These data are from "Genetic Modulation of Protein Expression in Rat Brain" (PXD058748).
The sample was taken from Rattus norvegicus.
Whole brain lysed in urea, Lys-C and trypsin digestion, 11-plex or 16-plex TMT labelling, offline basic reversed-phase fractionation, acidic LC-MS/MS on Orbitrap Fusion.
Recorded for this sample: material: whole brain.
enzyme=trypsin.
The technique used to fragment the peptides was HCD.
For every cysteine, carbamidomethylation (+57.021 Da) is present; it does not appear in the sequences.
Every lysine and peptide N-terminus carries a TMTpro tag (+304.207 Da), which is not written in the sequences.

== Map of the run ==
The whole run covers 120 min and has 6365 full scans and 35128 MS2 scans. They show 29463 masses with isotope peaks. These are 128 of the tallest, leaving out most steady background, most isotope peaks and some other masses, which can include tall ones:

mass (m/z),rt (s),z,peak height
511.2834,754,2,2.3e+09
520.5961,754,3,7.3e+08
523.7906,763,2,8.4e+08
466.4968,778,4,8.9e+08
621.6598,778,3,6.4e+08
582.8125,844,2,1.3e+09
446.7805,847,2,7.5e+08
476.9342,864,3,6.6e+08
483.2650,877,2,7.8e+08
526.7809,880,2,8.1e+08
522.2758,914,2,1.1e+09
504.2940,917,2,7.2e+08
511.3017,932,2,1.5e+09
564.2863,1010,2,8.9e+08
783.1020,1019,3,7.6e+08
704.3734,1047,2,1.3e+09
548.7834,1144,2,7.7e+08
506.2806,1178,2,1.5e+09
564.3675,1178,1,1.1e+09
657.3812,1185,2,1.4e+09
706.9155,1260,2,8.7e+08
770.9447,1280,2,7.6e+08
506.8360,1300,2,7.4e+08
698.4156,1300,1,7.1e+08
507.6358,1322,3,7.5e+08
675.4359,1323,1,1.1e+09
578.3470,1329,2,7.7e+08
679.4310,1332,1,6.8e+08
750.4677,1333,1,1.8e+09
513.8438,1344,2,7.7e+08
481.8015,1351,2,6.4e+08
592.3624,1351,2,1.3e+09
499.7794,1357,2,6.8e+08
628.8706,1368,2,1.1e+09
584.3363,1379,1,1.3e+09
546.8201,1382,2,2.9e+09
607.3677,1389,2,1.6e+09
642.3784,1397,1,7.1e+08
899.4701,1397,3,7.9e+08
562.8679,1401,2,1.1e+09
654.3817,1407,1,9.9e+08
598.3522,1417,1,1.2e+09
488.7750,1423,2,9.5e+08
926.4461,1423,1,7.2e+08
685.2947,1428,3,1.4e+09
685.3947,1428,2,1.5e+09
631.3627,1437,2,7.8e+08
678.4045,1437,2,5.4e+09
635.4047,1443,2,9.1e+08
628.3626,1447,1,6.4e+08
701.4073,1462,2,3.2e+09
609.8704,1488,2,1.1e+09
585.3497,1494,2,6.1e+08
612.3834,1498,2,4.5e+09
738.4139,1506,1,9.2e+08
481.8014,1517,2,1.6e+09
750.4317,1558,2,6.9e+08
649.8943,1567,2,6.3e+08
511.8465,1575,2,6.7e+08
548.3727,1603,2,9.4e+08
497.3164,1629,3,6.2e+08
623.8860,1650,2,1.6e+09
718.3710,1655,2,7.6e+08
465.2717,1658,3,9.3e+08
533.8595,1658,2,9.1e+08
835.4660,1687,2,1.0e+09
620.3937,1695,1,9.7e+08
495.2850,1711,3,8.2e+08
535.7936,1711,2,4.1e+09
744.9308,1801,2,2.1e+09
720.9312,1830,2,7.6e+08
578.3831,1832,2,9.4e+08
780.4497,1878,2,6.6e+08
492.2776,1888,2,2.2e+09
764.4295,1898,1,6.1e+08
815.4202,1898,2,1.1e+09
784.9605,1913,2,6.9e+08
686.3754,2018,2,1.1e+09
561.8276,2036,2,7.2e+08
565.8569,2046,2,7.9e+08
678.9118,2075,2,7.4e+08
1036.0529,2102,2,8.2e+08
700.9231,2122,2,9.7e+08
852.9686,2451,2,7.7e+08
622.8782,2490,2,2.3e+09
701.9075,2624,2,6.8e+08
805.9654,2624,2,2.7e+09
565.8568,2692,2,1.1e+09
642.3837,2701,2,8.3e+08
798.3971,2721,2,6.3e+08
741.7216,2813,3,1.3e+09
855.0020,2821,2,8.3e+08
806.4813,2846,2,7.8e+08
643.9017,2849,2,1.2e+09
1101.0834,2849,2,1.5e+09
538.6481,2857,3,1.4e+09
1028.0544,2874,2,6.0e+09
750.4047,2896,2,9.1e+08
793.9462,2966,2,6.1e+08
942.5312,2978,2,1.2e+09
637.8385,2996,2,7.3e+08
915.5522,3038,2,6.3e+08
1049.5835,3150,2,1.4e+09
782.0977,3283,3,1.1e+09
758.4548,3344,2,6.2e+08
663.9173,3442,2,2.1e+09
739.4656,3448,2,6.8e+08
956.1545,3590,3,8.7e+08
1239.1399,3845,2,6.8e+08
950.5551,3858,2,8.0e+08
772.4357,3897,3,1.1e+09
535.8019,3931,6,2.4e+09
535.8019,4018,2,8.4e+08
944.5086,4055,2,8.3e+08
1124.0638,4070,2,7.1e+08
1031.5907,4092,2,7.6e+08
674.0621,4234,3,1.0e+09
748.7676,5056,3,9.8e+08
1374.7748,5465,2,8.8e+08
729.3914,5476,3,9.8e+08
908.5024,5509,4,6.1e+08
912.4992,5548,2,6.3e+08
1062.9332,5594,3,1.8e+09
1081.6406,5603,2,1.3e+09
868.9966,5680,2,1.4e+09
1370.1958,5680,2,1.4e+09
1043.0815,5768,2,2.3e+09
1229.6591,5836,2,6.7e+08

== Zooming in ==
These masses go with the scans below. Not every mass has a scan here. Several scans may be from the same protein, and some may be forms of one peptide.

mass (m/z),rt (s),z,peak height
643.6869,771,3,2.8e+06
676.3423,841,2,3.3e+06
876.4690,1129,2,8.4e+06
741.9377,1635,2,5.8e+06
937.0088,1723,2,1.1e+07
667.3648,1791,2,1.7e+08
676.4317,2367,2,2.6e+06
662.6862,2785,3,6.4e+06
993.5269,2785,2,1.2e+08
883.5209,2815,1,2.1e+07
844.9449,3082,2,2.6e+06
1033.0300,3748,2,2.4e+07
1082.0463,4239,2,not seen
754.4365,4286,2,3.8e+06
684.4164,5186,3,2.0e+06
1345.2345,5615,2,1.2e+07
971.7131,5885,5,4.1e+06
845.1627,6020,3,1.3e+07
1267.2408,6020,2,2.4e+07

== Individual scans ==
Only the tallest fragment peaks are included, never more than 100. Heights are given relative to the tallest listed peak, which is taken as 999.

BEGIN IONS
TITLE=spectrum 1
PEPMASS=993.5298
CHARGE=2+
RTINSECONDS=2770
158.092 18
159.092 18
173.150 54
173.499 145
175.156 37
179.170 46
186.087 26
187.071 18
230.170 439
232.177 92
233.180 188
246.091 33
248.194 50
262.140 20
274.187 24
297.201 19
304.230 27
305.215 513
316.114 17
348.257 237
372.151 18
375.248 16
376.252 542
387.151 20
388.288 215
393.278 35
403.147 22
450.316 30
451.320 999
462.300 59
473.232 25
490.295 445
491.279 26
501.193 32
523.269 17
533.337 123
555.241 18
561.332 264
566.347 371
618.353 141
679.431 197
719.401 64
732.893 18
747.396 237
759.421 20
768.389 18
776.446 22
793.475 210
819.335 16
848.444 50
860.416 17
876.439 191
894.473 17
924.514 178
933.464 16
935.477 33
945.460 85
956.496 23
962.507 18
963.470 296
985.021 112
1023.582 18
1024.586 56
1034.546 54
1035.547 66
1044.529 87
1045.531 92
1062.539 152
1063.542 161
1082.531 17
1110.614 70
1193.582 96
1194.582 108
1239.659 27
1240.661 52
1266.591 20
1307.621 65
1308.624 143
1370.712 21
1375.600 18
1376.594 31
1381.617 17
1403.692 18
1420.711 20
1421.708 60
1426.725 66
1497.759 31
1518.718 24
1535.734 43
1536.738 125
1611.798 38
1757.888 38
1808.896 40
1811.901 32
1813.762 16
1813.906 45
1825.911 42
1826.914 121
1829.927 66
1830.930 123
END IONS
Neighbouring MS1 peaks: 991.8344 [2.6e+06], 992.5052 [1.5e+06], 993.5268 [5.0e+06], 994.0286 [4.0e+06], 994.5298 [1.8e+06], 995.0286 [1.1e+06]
Marked peaks: y1 +K 451.320 | y2 +D 566.347 | y3 +L 679.431 | y4 +N 793.475 | y5 +M 924.514 | y6 +V 1023.582 | y7 +S 1110.614 | y8 +E 1239.659 | b1 +A 376.252 | b2 +N 490.295 | b3 +A 561.332 | b4 +G 618.353 | b5 +E 747.396 | b6 +E 876.439 | b7 +S 963.470 | b8 +V 1062.539 | b9 +M 1193.582 | b10 +N 1307.621 | b11 +L 1420.711 | b12 +D 1535.734 | y4-NH3 776.446 | b7-H2O 945.460 | b8-H2O 1044.529 | b11-NH3 1403.692 | b12-NH3 1518.718 | a1 348.257 | a2 462.300 | a3 533.337 | a5 719.401 | a6 848.444 | a7 935.477 | a8 1034.546 | prec-NH3++ 985.021 | internal NA-CO 158.092 | internal NA 186.087 | internal GE 187.071 | internal MN 246.091 | internal GEE 316.114 | internal NAGE 372.151 | internal AGEE 387.151 | internal GEES 403.147 | intact tag 305.215 | a8 13C 1035.547 | b8-H2O 13C 1045.531 | b8 13C 1063.542 | b9 13C 1194.582
Top candidate: ANAGEESVMNLDK
Assignment confidence: confident

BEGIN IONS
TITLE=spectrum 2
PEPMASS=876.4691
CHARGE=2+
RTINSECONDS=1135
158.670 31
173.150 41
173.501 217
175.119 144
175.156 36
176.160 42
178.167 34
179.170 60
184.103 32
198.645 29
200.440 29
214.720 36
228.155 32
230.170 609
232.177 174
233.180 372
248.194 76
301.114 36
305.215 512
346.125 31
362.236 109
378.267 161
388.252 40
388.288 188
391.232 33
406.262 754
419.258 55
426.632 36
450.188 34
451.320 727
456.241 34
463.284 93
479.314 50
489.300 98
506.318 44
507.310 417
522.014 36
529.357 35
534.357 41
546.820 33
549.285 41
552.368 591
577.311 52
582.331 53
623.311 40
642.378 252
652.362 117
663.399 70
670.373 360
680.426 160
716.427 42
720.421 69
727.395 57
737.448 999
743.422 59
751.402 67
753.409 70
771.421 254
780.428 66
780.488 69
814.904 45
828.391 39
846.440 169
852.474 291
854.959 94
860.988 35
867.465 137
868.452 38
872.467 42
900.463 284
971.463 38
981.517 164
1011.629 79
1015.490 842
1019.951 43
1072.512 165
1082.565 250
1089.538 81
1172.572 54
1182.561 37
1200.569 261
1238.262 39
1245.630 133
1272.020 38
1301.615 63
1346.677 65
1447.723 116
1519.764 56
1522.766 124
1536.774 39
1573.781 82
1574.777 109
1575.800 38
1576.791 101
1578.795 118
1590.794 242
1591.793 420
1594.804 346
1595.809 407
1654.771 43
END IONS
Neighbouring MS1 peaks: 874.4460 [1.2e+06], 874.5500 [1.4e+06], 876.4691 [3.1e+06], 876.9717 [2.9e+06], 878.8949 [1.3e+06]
Marked peaks: y1 +K 451.320 | y2 +T 552.368 | y3 +Q 680.426 | y4 +G 737.448 | y5 +D 852.474 | y6 +E 981.517 | y7 +T 1082.565 | y8 +Y 1245.630 | y9 +T 1346.677 | b1 +T 406.262 | b2 +T 507.310 | b3 +Y 670.373 | b4 +T 771.421 | b5 +E 900.463 | b6 +D 1015.490 | b7 +G 1072.512 | b8 +Q 1200.569 | b9 +T 1301.615 | y2-H2O 534.357 | y3-NH3 663.399 | y4-NH3 720.421 | b2-H2O 489.300 | b3-H2O 652.362 | b4-H2O 753.409 | b8-H2O 1182.561 | a1 378.267 | a2 479.314 | a3 642.378 | a4 743.422 | a5 872.467 | a8 1172.572 | prec-H2O++ 867.465 | internal DGQ 301.114 | internal TED 346.125 | intact tag 305.215
Top candidate: TTYTEDGQTK
Assignment confidence: confident

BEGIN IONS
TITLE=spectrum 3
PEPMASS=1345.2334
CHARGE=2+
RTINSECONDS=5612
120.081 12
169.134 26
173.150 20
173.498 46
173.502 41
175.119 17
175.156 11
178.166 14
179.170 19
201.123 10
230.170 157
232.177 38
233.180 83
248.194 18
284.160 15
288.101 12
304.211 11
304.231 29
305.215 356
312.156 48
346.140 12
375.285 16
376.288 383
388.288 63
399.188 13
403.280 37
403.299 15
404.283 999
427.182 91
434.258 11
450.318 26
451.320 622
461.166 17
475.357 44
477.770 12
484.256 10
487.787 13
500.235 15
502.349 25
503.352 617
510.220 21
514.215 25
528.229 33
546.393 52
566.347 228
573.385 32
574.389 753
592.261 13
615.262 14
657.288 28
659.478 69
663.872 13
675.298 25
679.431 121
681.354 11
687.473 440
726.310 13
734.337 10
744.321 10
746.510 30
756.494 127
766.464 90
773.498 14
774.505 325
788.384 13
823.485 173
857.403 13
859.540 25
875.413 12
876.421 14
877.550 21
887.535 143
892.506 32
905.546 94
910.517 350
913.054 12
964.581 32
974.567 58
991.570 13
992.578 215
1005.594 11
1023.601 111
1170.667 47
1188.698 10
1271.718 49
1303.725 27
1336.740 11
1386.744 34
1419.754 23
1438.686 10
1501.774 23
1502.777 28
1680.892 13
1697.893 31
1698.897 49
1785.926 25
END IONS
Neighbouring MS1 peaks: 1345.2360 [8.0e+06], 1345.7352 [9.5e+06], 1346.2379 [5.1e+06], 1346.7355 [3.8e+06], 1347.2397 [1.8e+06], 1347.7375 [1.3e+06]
Marked peaks: y1 +K 451.320 | y2 +D 566.347 | y3 +L 679.431 | y4 +S 766.464 | y5 +G 823.485 | y6 +S 910.517 | y7 +I 1023.601 | y8 +F 1170.667 | y9 +T 1271.718 | y10 +D 1386.744 | y11 +D 1501.774 | y13 +PV 1697.893 | b1 +V 404.283 | b2 +V 503.352 | b3 +A 574.389 | b4 +L 687.473 | b5 +S 774.505 | b6 +M 905.546 | b7 +S 992.578 | b9 +PV 1188.698 | b10 +D 1303.725 | y6-H2O 892.506 | y7-H2O 1005.594 | b5-H2O 756.494 | b6-H2O 887.535 | b7-H2O 974.567 | a1 376.288 | a2 475.357 | a3 546.393 | a4 659.478 | a5 746.510 | a6 877.550 | a7 964.581 | internal LS 201.123 | internal SPV 284.160 | internal PVD 312.156 | internal SPVD 399.188 | internal PVDD 427.182 | internal PVDDT 528.229 | internal PVDDTF 675.298 | imm F 120.081 | intact tag 305.215 | y11 13C 1502.777 | y13 13C 1698.897
Top candidate: VVALSMSPVDDTFISGSLDK
Assignment confidence: confident

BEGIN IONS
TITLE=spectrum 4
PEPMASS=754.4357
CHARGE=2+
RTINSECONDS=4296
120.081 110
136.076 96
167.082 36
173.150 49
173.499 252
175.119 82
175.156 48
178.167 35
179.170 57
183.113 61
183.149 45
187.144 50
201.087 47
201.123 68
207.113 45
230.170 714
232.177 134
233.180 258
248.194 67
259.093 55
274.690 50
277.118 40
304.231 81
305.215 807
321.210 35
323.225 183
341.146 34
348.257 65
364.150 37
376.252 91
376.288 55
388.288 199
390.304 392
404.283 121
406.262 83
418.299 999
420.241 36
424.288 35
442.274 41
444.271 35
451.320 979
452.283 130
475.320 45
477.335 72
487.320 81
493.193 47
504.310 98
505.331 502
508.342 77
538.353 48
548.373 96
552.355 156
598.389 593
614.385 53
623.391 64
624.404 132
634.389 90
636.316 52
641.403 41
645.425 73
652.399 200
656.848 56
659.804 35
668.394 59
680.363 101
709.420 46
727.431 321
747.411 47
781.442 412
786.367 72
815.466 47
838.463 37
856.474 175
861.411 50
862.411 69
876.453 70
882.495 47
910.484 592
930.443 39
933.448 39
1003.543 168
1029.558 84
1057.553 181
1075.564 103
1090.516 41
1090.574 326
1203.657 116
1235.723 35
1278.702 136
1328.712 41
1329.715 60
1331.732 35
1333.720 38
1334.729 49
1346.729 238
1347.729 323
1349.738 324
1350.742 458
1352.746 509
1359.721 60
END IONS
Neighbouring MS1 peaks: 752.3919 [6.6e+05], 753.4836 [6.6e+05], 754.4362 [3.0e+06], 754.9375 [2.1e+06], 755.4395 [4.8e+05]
Marked peaks: y1 +K 451.320 | y2 +F 598.389 | y3 +E 727.431 | y4 +E 856.474 | y5 +F 1003.543 | y6 +S 1090.574 | b1 +L 418.299 | b2 +S 505.331 | b3 +F 652.399 | b4 +E 781.442 | b5 +E 910.484 | b6 +F 1057.553 | y3-H2O 709.420 | y4-H2O 838.463 | b2-H2O 487.320 | b3-H2O 634.389 | a1 390.304 | a2 477.335 | a3 624.404 | a5 882.495 | a6 1029.558 | internal EE 259.093 | internal FE 277.118 | internal SFE 364.150 | internal SFEE 493.193 | imm F 120.081 | intact tag 305.215
Top candidate: LSFEEFK
Assignment confidence: confident

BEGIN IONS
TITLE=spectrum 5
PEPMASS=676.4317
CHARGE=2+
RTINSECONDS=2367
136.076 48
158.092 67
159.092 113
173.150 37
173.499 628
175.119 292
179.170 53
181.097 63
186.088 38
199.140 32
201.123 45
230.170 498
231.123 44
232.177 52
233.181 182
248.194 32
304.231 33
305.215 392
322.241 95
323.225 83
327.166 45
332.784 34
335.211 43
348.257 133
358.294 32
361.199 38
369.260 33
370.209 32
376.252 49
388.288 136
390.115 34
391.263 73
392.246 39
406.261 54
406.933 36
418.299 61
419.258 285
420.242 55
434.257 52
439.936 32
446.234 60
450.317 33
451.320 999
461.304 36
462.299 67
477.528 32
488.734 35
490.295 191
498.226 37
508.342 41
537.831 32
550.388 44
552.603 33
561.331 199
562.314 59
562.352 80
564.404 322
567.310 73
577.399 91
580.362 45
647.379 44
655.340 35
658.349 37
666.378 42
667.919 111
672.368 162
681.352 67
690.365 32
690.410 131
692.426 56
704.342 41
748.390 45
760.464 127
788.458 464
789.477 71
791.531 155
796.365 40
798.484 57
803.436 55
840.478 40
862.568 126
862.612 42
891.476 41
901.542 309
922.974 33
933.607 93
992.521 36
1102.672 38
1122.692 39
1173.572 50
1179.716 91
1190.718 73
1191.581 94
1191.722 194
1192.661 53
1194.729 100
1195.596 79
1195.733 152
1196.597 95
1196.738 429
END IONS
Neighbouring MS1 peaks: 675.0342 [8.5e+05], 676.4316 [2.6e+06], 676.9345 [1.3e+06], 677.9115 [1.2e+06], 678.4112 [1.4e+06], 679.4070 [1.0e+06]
Marked peaks: y1 +K 451.320 | y2 +I 564.404 | y4 +NL 791.531 | y5 +A 862.568 | y6 +A 933.607 | b1 +N 419.258 | b2 +A 490.295 | b3 +A 561.331 | b5 +NL 788.458 | b6 +I 901.542 | b4-NH3 658.349 | a1 391.263 | a2 462.299 | a5 760.464 | prec-NH3++ 667.919 | internal AANL 370.209 | intact tag 305.215
Top candidate: NAANLIK
Assignment confidence: likely

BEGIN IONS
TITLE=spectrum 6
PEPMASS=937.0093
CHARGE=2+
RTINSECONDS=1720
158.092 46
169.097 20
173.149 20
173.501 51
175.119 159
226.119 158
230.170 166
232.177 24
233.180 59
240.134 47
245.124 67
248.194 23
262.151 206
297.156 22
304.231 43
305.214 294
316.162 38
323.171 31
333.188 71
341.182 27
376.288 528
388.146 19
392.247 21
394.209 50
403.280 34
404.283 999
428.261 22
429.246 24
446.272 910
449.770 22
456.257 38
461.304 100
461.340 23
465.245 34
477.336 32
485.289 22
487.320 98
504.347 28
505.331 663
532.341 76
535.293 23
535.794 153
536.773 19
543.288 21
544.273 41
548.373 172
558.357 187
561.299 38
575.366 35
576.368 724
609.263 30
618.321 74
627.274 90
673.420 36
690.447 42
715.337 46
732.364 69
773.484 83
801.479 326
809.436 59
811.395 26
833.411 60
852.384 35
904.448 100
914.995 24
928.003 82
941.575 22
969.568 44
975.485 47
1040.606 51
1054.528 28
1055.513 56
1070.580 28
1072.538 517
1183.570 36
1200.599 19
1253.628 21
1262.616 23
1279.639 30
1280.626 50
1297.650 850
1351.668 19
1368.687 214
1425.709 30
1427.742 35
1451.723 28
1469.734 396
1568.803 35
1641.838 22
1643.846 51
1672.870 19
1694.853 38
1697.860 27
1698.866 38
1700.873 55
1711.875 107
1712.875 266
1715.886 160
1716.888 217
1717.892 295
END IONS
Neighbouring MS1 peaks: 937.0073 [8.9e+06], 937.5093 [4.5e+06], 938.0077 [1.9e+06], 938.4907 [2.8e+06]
Marked peaks: y1 +R 175.119 | y2 +S 262.151 | y3 +A 333.188 | y4 +L 446.272 | y5 +D 561.299 | y6 +G 618.321 | y7 +N 732.364 | y8 +T 833.411 | y9 +A 904.448 | y10 +A 975.485 | y11 +P 1072.538 | y11++ 536.773 | y12 +Q 1200.599 | y13 +P 1297.650 | y14 +A 1368.687 | y15 +T 1469.734 | b1 +V 404.283 | b2 +T 505.331 | b3 +A 576.368 | b4 +P 673.420 | b5 +Q 801.479 | b7 +PA 969.568 | b8 +A 1040.606 | b12 1427.742 | y1-NH3 158.092 | y2-NH3 245.124 | y3-NH3 316.162 | y4-H2O 428.261 | y4-NH3 429.246 | y5-H2O 543.288 | y5-NH3 544.273 | y7-NH3 715.337 | y11-H2O 1054.528 | y11-NH3 1055.513 | y12-NH3 1183.570 | y13-H2O 1279.639 | y13-NH3 1280.626 | y14-NH3 1351.668 | y15-H2O 1451.723 | b2-H2O 487.320 | b3-H2O 558.357 | a1 376.288 | a2 477.336 | a3 548.373 | a5 773.484 | a7 941.575 | prec-H2O++ 928.003 | internal AP 169.097 | internal PQ 226.119 | internal PAA 240.134 | internal APQ 297.156 | internal PQP 323.171 | internal PAAT 341.182 | internal TNGD 388.146 | internal APQP 394.209 | internal PQPAA 465.245 | intact tag 305.214
Top candidate: VTAPQPAATNGDLASR
Assignment confidence: confident

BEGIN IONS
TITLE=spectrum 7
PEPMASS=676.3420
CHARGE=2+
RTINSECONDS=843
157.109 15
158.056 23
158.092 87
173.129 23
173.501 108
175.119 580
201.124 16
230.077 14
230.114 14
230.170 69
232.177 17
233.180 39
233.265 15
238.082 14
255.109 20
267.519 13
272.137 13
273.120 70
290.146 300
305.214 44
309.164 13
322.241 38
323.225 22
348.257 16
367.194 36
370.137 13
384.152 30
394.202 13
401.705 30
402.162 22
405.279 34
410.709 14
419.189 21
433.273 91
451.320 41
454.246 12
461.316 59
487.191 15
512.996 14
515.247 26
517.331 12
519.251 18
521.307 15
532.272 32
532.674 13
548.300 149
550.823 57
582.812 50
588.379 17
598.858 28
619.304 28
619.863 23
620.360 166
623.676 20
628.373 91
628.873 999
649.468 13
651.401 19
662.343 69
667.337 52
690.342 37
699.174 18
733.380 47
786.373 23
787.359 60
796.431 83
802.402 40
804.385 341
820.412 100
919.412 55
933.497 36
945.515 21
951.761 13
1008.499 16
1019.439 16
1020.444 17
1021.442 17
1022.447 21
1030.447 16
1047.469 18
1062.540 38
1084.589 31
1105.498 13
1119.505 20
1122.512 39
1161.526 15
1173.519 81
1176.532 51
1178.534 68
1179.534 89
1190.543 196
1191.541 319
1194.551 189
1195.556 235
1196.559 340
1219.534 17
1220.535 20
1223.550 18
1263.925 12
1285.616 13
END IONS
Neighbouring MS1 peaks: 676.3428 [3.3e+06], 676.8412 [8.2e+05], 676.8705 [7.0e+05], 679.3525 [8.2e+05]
Marked peaks: y1 +R 175.119 | y2 +D 290.146 | y3 +E 419.189 | y4 +L 532.272 | y5 +S 619.304 | y6 +A 690.342 | y7 +N 804.385 | y8 +D 919.412 | b1 +Q 433.273 | b2 +D 548.300 | b3 +N 662.343 | b4 +A 733.380 | b5 +S 820.412 | b6 +L 933.497 | b7 +E 1062.540 | y1-H2O 157.109 | y1-NH3 158.092 | y2-H2O 272.137 | y2-NH3 273.120 | y3-NH3 402.162 | y4-NH3 515.247 | y7-H2O 786.373 | y7-NH3 787.359 | b5-H2O 802.402 | a1 405.279 | prec-H2O++ 667.337 | intact tag 305.214
Top candidate: QDNASLEDR
Assignment confidence: confident

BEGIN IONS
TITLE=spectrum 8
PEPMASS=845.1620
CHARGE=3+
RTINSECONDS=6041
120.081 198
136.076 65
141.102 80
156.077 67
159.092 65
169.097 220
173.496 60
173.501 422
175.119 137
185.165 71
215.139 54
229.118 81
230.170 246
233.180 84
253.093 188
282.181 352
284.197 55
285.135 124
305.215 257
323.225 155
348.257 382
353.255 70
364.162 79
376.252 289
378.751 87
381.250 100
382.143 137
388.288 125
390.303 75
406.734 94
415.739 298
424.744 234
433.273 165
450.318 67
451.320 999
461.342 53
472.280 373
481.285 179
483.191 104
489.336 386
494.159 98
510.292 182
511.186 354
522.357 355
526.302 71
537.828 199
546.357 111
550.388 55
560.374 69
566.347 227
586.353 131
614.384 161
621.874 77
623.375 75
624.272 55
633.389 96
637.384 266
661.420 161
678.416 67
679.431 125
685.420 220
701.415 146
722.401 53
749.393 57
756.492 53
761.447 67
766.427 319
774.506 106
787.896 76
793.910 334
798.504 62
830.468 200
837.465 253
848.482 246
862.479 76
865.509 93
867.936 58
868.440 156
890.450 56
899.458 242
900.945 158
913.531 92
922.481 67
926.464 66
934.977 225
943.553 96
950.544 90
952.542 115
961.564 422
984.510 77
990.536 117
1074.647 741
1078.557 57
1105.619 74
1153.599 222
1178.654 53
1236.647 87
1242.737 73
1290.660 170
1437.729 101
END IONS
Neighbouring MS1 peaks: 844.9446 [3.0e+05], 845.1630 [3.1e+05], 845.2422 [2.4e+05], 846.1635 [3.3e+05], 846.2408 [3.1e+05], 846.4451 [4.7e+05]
Marked peaks: y1 +K 451.320 | y2 +A 522.357 | y3 +D 637.384 | y4 +E 766.427 | y5 +A 837.465 | y6 +L 950.544 | y8 +VE 1178.654 | b1 +Q 433.273 | b2 +L 546.357 | b3 +S 633.389 | b4 +Q 761.447 | b5 +S 848.482 | b6 +L 961.564 | b7 +L 1074.647 | b9 +PA 1242.737 | y4-NH3 749.393 | b5-H2O 830.468 | b6-H2O 943.553 | internal LPA 282.181 | internal AIV 284.197 | internal PAIV 381.250 | internal PAIVE 510.292 | internal PAIVEL 623.375 | intact tag 305.215
Top candidate: QLSQSLLPAIVELAEDAK
Assignment confidence: confident

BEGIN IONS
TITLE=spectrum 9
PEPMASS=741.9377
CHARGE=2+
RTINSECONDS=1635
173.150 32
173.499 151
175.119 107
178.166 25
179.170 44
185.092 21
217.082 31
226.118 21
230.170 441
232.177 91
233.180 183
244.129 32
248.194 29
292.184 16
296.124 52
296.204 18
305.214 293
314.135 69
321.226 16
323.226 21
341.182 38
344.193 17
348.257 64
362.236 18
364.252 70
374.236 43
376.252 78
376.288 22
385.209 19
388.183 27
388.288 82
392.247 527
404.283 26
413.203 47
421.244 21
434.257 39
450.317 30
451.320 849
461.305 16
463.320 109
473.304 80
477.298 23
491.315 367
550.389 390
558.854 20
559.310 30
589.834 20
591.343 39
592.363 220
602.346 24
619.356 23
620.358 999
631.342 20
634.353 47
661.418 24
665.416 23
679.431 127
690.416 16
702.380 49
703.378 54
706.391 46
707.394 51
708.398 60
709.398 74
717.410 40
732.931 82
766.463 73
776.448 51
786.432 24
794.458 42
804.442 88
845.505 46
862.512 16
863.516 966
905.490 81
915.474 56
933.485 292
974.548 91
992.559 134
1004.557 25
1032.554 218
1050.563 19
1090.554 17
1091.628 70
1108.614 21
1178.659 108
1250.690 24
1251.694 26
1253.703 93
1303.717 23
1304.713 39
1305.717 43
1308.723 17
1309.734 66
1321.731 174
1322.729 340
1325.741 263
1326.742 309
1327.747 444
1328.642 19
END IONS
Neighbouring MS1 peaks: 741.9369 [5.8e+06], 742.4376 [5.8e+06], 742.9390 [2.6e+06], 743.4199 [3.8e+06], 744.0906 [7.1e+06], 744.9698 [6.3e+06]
Marked peaks: y1 +K 451.320 | y2 +V 550.389 | y3 +E 679.431 | y4 +S 766.463 | y5 +P 863.516 | y6 +E 992.559 | y7 +V 1091.628 | b1 +S 392.247 | b2 +V 491.315 | b3 +E 620.358 | b4 +P 717.410 | b5 +S 804.442 | b6 +E 933.485 | b7 +V 1032.554 | y3-H2O 661.418 | y5-H2O 845.505 | y6-H2O 974.548 | b2-H2O 473.304 | b3-H2O 602.346 | b5-H2O 786.432 | b6-H2O 915.474 | a1 364.252 | a2 463.320 | a3 592.363 | a5 776.448 | a6 905.490 | a7 1004.557 | prec-H2O++ 732.931 | internal PS 185.092 | internal SE 217.082 | internal EPS-H2O 296.124 | internal EPS 314.135 | internal VEPS 413.203 | intact tag 305.214
Top candidate: SVEPSEVK
Assignment confidence: confident

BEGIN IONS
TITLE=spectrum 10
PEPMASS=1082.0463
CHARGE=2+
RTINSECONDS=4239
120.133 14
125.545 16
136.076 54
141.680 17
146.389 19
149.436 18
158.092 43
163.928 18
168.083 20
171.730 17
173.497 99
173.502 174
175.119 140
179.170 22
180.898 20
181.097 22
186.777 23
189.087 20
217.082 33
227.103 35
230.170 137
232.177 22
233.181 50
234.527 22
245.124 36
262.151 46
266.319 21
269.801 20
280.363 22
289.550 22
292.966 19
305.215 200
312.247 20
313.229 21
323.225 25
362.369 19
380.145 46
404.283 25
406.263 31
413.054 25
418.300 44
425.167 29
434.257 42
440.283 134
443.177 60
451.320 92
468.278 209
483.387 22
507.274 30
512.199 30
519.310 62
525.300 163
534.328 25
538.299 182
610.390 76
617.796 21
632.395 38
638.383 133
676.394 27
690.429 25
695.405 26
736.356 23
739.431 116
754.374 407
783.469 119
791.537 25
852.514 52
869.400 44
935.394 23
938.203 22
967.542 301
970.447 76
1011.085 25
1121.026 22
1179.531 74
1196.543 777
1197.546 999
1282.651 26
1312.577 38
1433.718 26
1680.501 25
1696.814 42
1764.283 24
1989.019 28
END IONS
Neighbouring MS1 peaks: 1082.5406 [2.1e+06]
Marked peaks: y1 +R 175.119 | y2 +S 262.151 | y4 +YL 538.299 | y6 +SE 754.374 | y7 +D 869.400 | y8 +T 970.447 | y10 +PE 1196.543 | b1 +Y 468.278 | b2 +G 525.300 | b3 +L 638.383 | b4 +T 739.431 | b5 +L 852.514 | b6 +D 967.542 | y1-NH3 158.092 | y2-NH3 245.124 | y6-H2O 736.356 | a1 440.283 | a3 610.390 | internal TD-CO 189.087 | internal TD 217.082 | internal PE 227.103 | internal SEY 380.145 | internal DPET 443.177 | imm Y 136.076 | intact tag 305.215 | y10 13C 1197.546
Top candidate: YGLTLDPETDSEYLSR
Assignment confidence: confident

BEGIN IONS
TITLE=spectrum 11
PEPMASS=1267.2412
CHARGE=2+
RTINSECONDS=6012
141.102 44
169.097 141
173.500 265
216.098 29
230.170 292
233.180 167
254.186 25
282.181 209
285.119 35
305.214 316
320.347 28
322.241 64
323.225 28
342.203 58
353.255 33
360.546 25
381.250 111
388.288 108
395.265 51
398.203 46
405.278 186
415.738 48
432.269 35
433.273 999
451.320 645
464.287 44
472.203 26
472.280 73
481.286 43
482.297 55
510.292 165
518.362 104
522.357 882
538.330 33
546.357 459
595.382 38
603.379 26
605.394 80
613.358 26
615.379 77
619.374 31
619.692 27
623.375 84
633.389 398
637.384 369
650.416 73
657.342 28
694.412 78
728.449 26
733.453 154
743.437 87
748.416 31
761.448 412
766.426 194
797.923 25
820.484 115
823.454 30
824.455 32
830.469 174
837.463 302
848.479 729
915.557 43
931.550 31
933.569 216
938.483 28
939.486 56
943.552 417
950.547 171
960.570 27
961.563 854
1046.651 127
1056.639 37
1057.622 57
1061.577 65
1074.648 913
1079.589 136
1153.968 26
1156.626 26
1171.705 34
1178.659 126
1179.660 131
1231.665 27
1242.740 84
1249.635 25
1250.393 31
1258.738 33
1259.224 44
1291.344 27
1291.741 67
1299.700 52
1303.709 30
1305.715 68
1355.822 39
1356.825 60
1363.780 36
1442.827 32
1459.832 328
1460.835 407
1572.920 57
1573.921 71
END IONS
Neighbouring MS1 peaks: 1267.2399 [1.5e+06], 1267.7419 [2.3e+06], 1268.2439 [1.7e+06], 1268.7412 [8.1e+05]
Same neutral mass as scan 8, at another charge and at about the same time. Recurring here: scan 8's b9, y1, y2, y3, y4, y5, y6 and y8.
Marked peaks: y1 +K 451.320 | y2 +A 522.357 | y3 +D 637.384 | y4 +E 766.426 | y5 +A 837.463 | y6 +L 950.547 | y7 +E 1079.589 | y8 +V 1178.659 | y9 +I 1291.741 | y11 +PA 1459.832 | y12 +L 1572.920 | b1 +Q 433.273 | b2 +L 546.357 | b3 +S 633.389 | b4 +Q 761.448 | b5 +S 848.479 | b6 +L 961.563 | b7 +L 1074.648 | b8 +P 1171.705 | b9 +A 1242.740 | b10 +I 1355.822 | y3-H2O 619.374 | y4-H2O 748.416 | y7-H2O 1061.577 | b3-H2O 615.379 | b4-H2O 743.437 | b5-H2O 830.469 | b6-H2O 943.552 | b7-H2O 1056.639 | b7-NH3 1057.622 | a1 405.278 | a2 518.362 | a3 605.394 | a4 733.453 | a5 820.484 | a6 933.569 | a7 1046.651 | internal PA-CO 141.102 | internal PA 169.097 | internal SQ 216.098 | internal LPA 282.181 | internal IVE 342.203 | internal PAIV 381.250 | internal LLPA 395.265 | internal PAIVE 510.292 | internal PAIVEL 623.375 | intact tag 305.214 | y8 13C 1179.660 | b10 13C 1356.825 | y11 13C 1460.835 | y12 13C 1573.921
Top candidate: QLSQSLLPAIVELAEDAK
Assignment confidence: confident

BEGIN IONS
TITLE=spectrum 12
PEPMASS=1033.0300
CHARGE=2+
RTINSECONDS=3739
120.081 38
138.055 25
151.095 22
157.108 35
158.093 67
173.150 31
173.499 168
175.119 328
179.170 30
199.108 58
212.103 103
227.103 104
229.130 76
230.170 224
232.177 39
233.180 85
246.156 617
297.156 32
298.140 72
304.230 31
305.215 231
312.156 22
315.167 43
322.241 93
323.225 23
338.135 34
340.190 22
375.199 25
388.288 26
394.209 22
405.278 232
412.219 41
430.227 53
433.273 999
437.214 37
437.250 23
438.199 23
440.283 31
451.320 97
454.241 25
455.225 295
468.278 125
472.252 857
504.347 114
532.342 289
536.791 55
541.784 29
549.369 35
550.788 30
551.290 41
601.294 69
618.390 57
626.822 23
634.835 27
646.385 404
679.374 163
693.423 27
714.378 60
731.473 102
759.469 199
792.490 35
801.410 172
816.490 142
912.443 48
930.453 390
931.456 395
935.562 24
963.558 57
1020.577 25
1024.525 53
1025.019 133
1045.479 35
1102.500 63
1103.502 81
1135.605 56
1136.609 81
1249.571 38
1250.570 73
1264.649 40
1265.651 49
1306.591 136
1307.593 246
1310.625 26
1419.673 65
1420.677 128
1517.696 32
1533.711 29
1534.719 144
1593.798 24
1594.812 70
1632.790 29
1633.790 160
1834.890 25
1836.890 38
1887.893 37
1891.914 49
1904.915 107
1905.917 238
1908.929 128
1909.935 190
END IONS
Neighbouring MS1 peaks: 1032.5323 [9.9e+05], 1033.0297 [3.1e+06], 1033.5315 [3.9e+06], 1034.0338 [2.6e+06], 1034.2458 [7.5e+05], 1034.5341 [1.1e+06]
Marked peaks: y1 +R 175.119 | y2 +A 246.156 | y3 +E 375.199 | y4 +P 472.252 | y5 +E 601.294 | y6 +L 714.378 | y7 +S 801.410 | y8 +E 930.453 | y9 +D 1045.479 | y10 +G 1102.500 | y11 +F 1249.571 | y12 +G 1306.591 | y13 +L 1419.673 | y14 +N 1533.711 | y15 +V 1632.790 | b1 +Q 433.273 | b2 +V 532.342 | b3 +N 646.385 | b4 +L 759.469 | b5 +G 816.490 | b6 +F 963.558 | b7 +G 1020.577 | b8 +D 1135.605 | b9 +E 1264.649 | b12 +SLE 1593.798 | y1-H2O 157.108 | y1-NH3 158.093 | y2-NH3 229.130 | y4-H2O 454.241 | y4-NH3 455.225 | y8-H2O 912.443 | a1 405.278 | a2 504.347 | a3 618.390 | a4 731.473 | a6 935.562 | prec-NH3++ 1024.525 | internal EP-CO 199.108 | internal EP 227.103 | internal PEA 298.140 | imm F 120.081 | intact tag 305.215 | y8 13C 931.456 | y10 13C 1103.502 | b9 13C 1265.651
Top candidate: QVNLGFGDESLEPEAR
Assignment confidence: confident

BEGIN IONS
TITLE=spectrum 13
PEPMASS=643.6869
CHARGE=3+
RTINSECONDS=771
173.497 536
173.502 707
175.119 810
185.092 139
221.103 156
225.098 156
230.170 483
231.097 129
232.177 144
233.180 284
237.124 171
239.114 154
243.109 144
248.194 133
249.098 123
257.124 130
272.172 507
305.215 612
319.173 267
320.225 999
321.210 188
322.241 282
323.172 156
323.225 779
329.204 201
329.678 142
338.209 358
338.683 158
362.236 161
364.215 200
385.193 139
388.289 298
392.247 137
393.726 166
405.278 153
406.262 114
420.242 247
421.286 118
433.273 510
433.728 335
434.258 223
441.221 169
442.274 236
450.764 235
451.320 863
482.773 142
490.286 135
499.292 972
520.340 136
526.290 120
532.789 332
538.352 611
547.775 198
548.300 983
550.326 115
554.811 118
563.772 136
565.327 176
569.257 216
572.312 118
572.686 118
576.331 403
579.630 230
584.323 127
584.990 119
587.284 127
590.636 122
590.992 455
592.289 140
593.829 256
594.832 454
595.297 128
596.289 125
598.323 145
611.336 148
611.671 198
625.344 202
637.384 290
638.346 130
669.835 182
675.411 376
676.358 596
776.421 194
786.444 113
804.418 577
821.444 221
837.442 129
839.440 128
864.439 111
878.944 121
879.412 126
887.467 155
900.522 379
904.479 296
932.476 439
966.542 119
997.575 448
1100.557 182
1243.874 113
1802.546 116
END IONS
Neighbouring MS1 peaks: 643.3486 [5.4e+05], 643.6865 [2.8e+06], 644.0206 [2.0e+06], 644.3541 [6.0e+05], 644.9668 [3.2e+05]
Marked peaks: y1 +K 451.320 | y2 +S 538.352 | y3 +H 675.411 | y3++ 338.209 | y5 +PQ 900.522 | y5++ 450.764 | y6 +P 997.575 | y6++ 499.292 | b1 +G 362.236 | b2 +A 433.273 | b3 +D 548.300 | b4 +Q 676.358 | b5 +Q 804.418 | b6 +Q 932.476 | y2-H2O 520.340 | y3-H2O++ 329.204 | y4-NH3 786.444 | y4-NH3++ 393.726 | y6-H2O++ 490.286 | y7-NH3++ 554.811 | a2 405.278 | a5 776.421 | a6 904.479 | internal QPP 323.172 | intact tag 305.215
Top candidate: GADQQQPPQHSK
Assignment confidence: confident

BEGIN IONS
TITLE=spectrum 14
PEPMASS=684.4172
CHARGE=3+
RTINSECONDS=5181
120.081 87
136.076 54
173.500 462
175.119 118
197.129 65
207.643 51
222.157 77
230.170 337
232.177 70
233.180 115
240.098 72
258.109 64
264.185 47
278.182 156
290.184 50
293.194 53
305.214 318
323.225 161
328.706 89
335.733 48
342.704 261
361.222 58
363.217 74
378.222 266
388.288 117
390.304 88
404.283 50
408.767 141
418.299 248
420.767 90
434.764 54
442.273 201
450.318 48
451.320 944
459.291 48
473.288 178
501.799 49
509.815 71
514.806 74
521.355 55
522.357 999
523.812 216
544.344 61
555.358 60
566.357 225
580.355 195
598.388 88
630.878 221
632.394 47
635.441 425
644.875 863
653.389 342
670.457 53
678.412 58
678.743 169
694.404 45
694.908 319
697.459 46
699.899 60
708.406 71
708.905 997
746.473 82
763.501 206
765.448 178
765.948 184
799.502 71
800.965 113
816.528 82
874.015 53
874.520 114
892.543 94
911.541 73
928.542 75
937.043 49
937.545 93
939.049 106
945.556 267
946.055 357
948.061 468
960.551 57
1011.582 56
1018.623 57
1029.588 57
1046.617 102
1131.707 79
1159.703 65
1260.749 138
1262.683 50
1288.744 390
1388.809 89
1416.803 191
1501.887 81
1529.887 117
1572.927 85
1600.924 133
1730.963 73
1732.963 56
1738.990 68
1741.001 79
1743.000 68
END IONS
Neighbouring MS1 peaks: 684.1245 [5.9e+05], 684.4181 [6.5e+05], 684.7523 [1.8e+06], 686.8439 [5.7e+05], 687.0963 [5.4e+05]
Marked peaks: y1 +K 451.320 | y2 +A 522.357 | y3 +L 635.441 | y4 +Q 763.501 | y5 +E 892.543 | b1 +I 418.299 | b4 +RLE 816.528 | b4++ 408.767 | b5++ +E 473.288 | b6 +T 1046.617 | b6++ 523.812 | b7 +L 1159.703 | b7++ 580.355 | b8 +E 1288.744 | b8++ 644.875 | b9 +Q 1416.803 | b9++ 708.905 | b10 +L 1529.887 | b10++ 765.448 | b11 +A 1600.924 | b11++ 800.965 | y4-NH3 746.473 | b3-NH3 670.457 | b3-NH3++ 335.733 | b4-NH3 799.502 | b5-NH3 928.542 | b6-NH3 1029.588 | b6-H2O++ 514.806 | b9-H2O++ 699.899 | a1 390.304 | a6 1018.623 | a7 1131.707 | a8 1260.749 | a9 1388.809 | a10 1501.887 | a11 1572.927 | prec-H2O+++ 678.412 | prec-NH3+++ 678.743 | internal EQ-H2O 240.098 | internal EQ 258.109 | intact tag 305.214 | b10++ 13C 765.948
Top candidate: IRLEETLEQLAK
Assignment confidence: confident

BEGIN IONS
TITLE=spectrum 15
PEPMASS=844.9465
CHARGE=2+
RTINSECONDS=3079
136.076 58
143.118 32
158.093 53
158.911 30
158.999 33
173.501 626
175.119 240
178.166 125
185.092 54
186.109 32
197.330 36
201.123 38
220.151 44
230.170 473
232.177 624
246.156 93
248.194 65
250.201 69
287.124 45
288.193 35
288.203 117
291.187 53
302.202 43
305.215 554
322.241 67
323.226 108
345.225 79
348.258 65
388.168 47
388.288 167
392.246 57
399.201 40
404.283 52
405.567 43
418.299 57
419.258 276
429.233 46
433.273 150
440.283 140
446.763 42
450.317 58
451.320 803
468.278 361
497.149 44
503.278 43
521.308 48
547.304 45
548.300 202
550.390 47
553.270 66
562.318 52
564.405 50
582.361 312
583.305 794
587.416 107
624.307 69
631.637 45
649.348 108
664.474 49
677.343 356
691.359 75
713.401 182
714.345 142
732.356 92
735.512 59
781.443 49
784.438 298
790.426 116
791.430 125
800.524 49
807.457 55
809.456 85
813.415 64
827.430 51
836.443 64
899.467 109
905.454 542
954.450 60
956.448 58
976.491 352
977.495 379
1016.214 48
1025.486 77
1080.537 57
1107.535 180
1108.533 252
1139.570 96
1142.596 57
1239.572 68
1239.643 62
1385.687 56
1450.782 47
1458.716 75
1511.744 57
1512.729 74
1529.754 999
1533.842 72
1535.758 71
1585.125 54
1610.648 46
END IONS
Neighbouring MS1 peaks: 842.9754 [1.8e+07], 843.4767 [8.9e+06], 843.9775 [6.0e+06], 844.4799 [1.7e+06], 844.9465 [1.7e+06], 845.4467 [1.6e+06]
Marked peaks: y1 +K 451.320 | y2 +M 582.361 | y3 +M 713.401 | y4 +A 784.438 | y5 +D 899.467 | b1 +N 419.258 | b2 +E 548.300 | b3 +E 677.343 | b4 +L 790.426 | b5 +D 905.454 | b6 +A 976.491 | b7 +M 1107.535 | a3 649.348 | intact tag 305.215 | b6 13C 977.495
Top candidate: NEELDAMMK
Assignment confidence: confident

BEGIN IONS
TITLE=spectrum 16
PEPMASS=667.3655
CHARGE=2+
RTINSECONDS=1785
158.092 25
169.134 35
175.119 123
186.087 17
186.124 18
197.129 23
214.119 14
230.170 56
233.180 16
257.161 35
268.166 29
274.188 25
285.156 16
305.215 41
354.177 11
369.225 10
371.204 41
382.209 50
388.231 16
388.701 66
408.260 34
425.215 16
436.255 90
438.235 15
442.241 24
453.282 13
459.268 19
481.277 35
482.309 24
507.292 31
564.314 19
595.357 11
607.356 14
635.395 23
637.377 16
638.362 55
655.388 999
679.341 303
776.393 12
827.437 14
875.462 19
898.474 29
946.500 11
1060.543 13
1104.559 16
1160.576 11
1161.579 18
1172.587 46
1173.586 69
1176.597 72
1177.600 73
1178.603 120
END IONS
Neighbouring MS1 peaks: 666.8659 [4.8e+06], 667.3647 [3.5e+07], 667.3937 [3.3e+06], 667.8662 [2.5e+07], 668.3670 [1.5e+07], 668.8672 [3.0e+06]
Marked peaks: y1 +R 175.119 | y2 +V 274.188 | y3 +N 388.231 | y4 +A 459.268 | y6 +PV 655.388 | y8 +GD 827.437 | y9 +A 898.474 | b1 +M 436.255 | b2 +A 507.292 | b3 +G 564.314 | b4 +D 679.341 | b5 +P 776.393 | b6 +V 875.462 | b7 +A 946.500 | b8 +N 1060.543 | y1-NH3 158.092 | y2-NH3 257.161 | y3-NH3 371.204 | y4-NH3 442.241 | y6-NH3 638.362 | a1 408.260 | internal PV-CO 169.134 | internal AN 186.087 | internal NV-CO 186.124 | internal PV 197.129 | internal NV 214.119 | internal PVA 268.166 | internal VAN 285.156 | internal PVAN 382.209 | internal PVANV 481.277 | intact tag 305.215
Top candidate: MAGDPVANVR
Assignment confidence: confident

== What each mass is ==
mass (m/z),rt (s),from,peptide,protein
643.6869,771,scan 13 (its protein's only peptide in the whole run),GADQQQPPQHSK,Rc3h1 (rests on one peptide)
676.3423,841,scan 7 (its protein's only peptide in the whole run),QDNASLEDR,Dpf1 (rests on one peptide)
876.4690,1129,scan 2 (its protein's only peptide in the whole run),TTYTEDGQTK,Enpep (rests on one peptide)
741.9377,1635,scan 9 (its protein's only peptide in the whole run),SVEPSEVK,Rsrc1 (rests on one peptide)
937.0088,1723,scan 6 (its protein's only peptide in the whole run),VTAPQPAATNGDLASR,Atp2c1 (rests on one peptide)
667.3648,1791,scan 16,MAGDPVANVR,Ppp2r1a
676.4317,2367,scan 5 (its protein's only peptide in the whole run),NAANLIK (uncertain),"Prkg1, if the peptide is right (rests on one peptide)"
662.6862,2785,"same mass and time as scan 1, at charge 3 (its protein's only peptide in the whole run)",ANAGEESVMNLDK,Sdha (rests on one peptide)
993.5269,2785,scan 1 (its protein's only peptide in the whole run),ANAGEESVMNLDK,Sdha (rests on one peptide)
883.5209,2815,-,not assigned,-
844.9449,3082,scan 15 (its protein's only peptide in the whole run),NEELDAMMK,Myl11 (rests on one peptide)
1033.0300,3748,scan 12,QVNLGFGDESLEPEAR,Arhgap23
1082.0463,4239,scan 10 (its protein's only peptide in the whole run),YGLTLDPETDSEYLSR,Svil (rests on one peptide)
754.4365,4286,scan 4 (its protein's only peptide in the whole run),LSFEEFK,Necab1 (rests on one peptide)
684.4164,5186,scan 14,IRLEETLEQLAK,Osbp
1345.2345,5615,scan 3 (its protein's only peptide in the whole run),VVALSMSPVDDTFISGSLDK,Wdr82 (rests on one peptide)
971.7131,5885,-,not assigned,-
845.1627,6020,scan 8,QLSQSLLPAIVELAEDAK,Ppp2r1a
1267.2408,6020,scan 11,QLSQSLLPAIVELAEDAK,Ppp2r1a

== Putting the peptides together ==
- Scans 8, 11 and 16: 2 peptides of Protein phosphatase 2 scaffold subunit A alpha (Ppp2r1a, A0ABK0M661). These scans cover residues 399-416 and 528-537 of its 593 residues.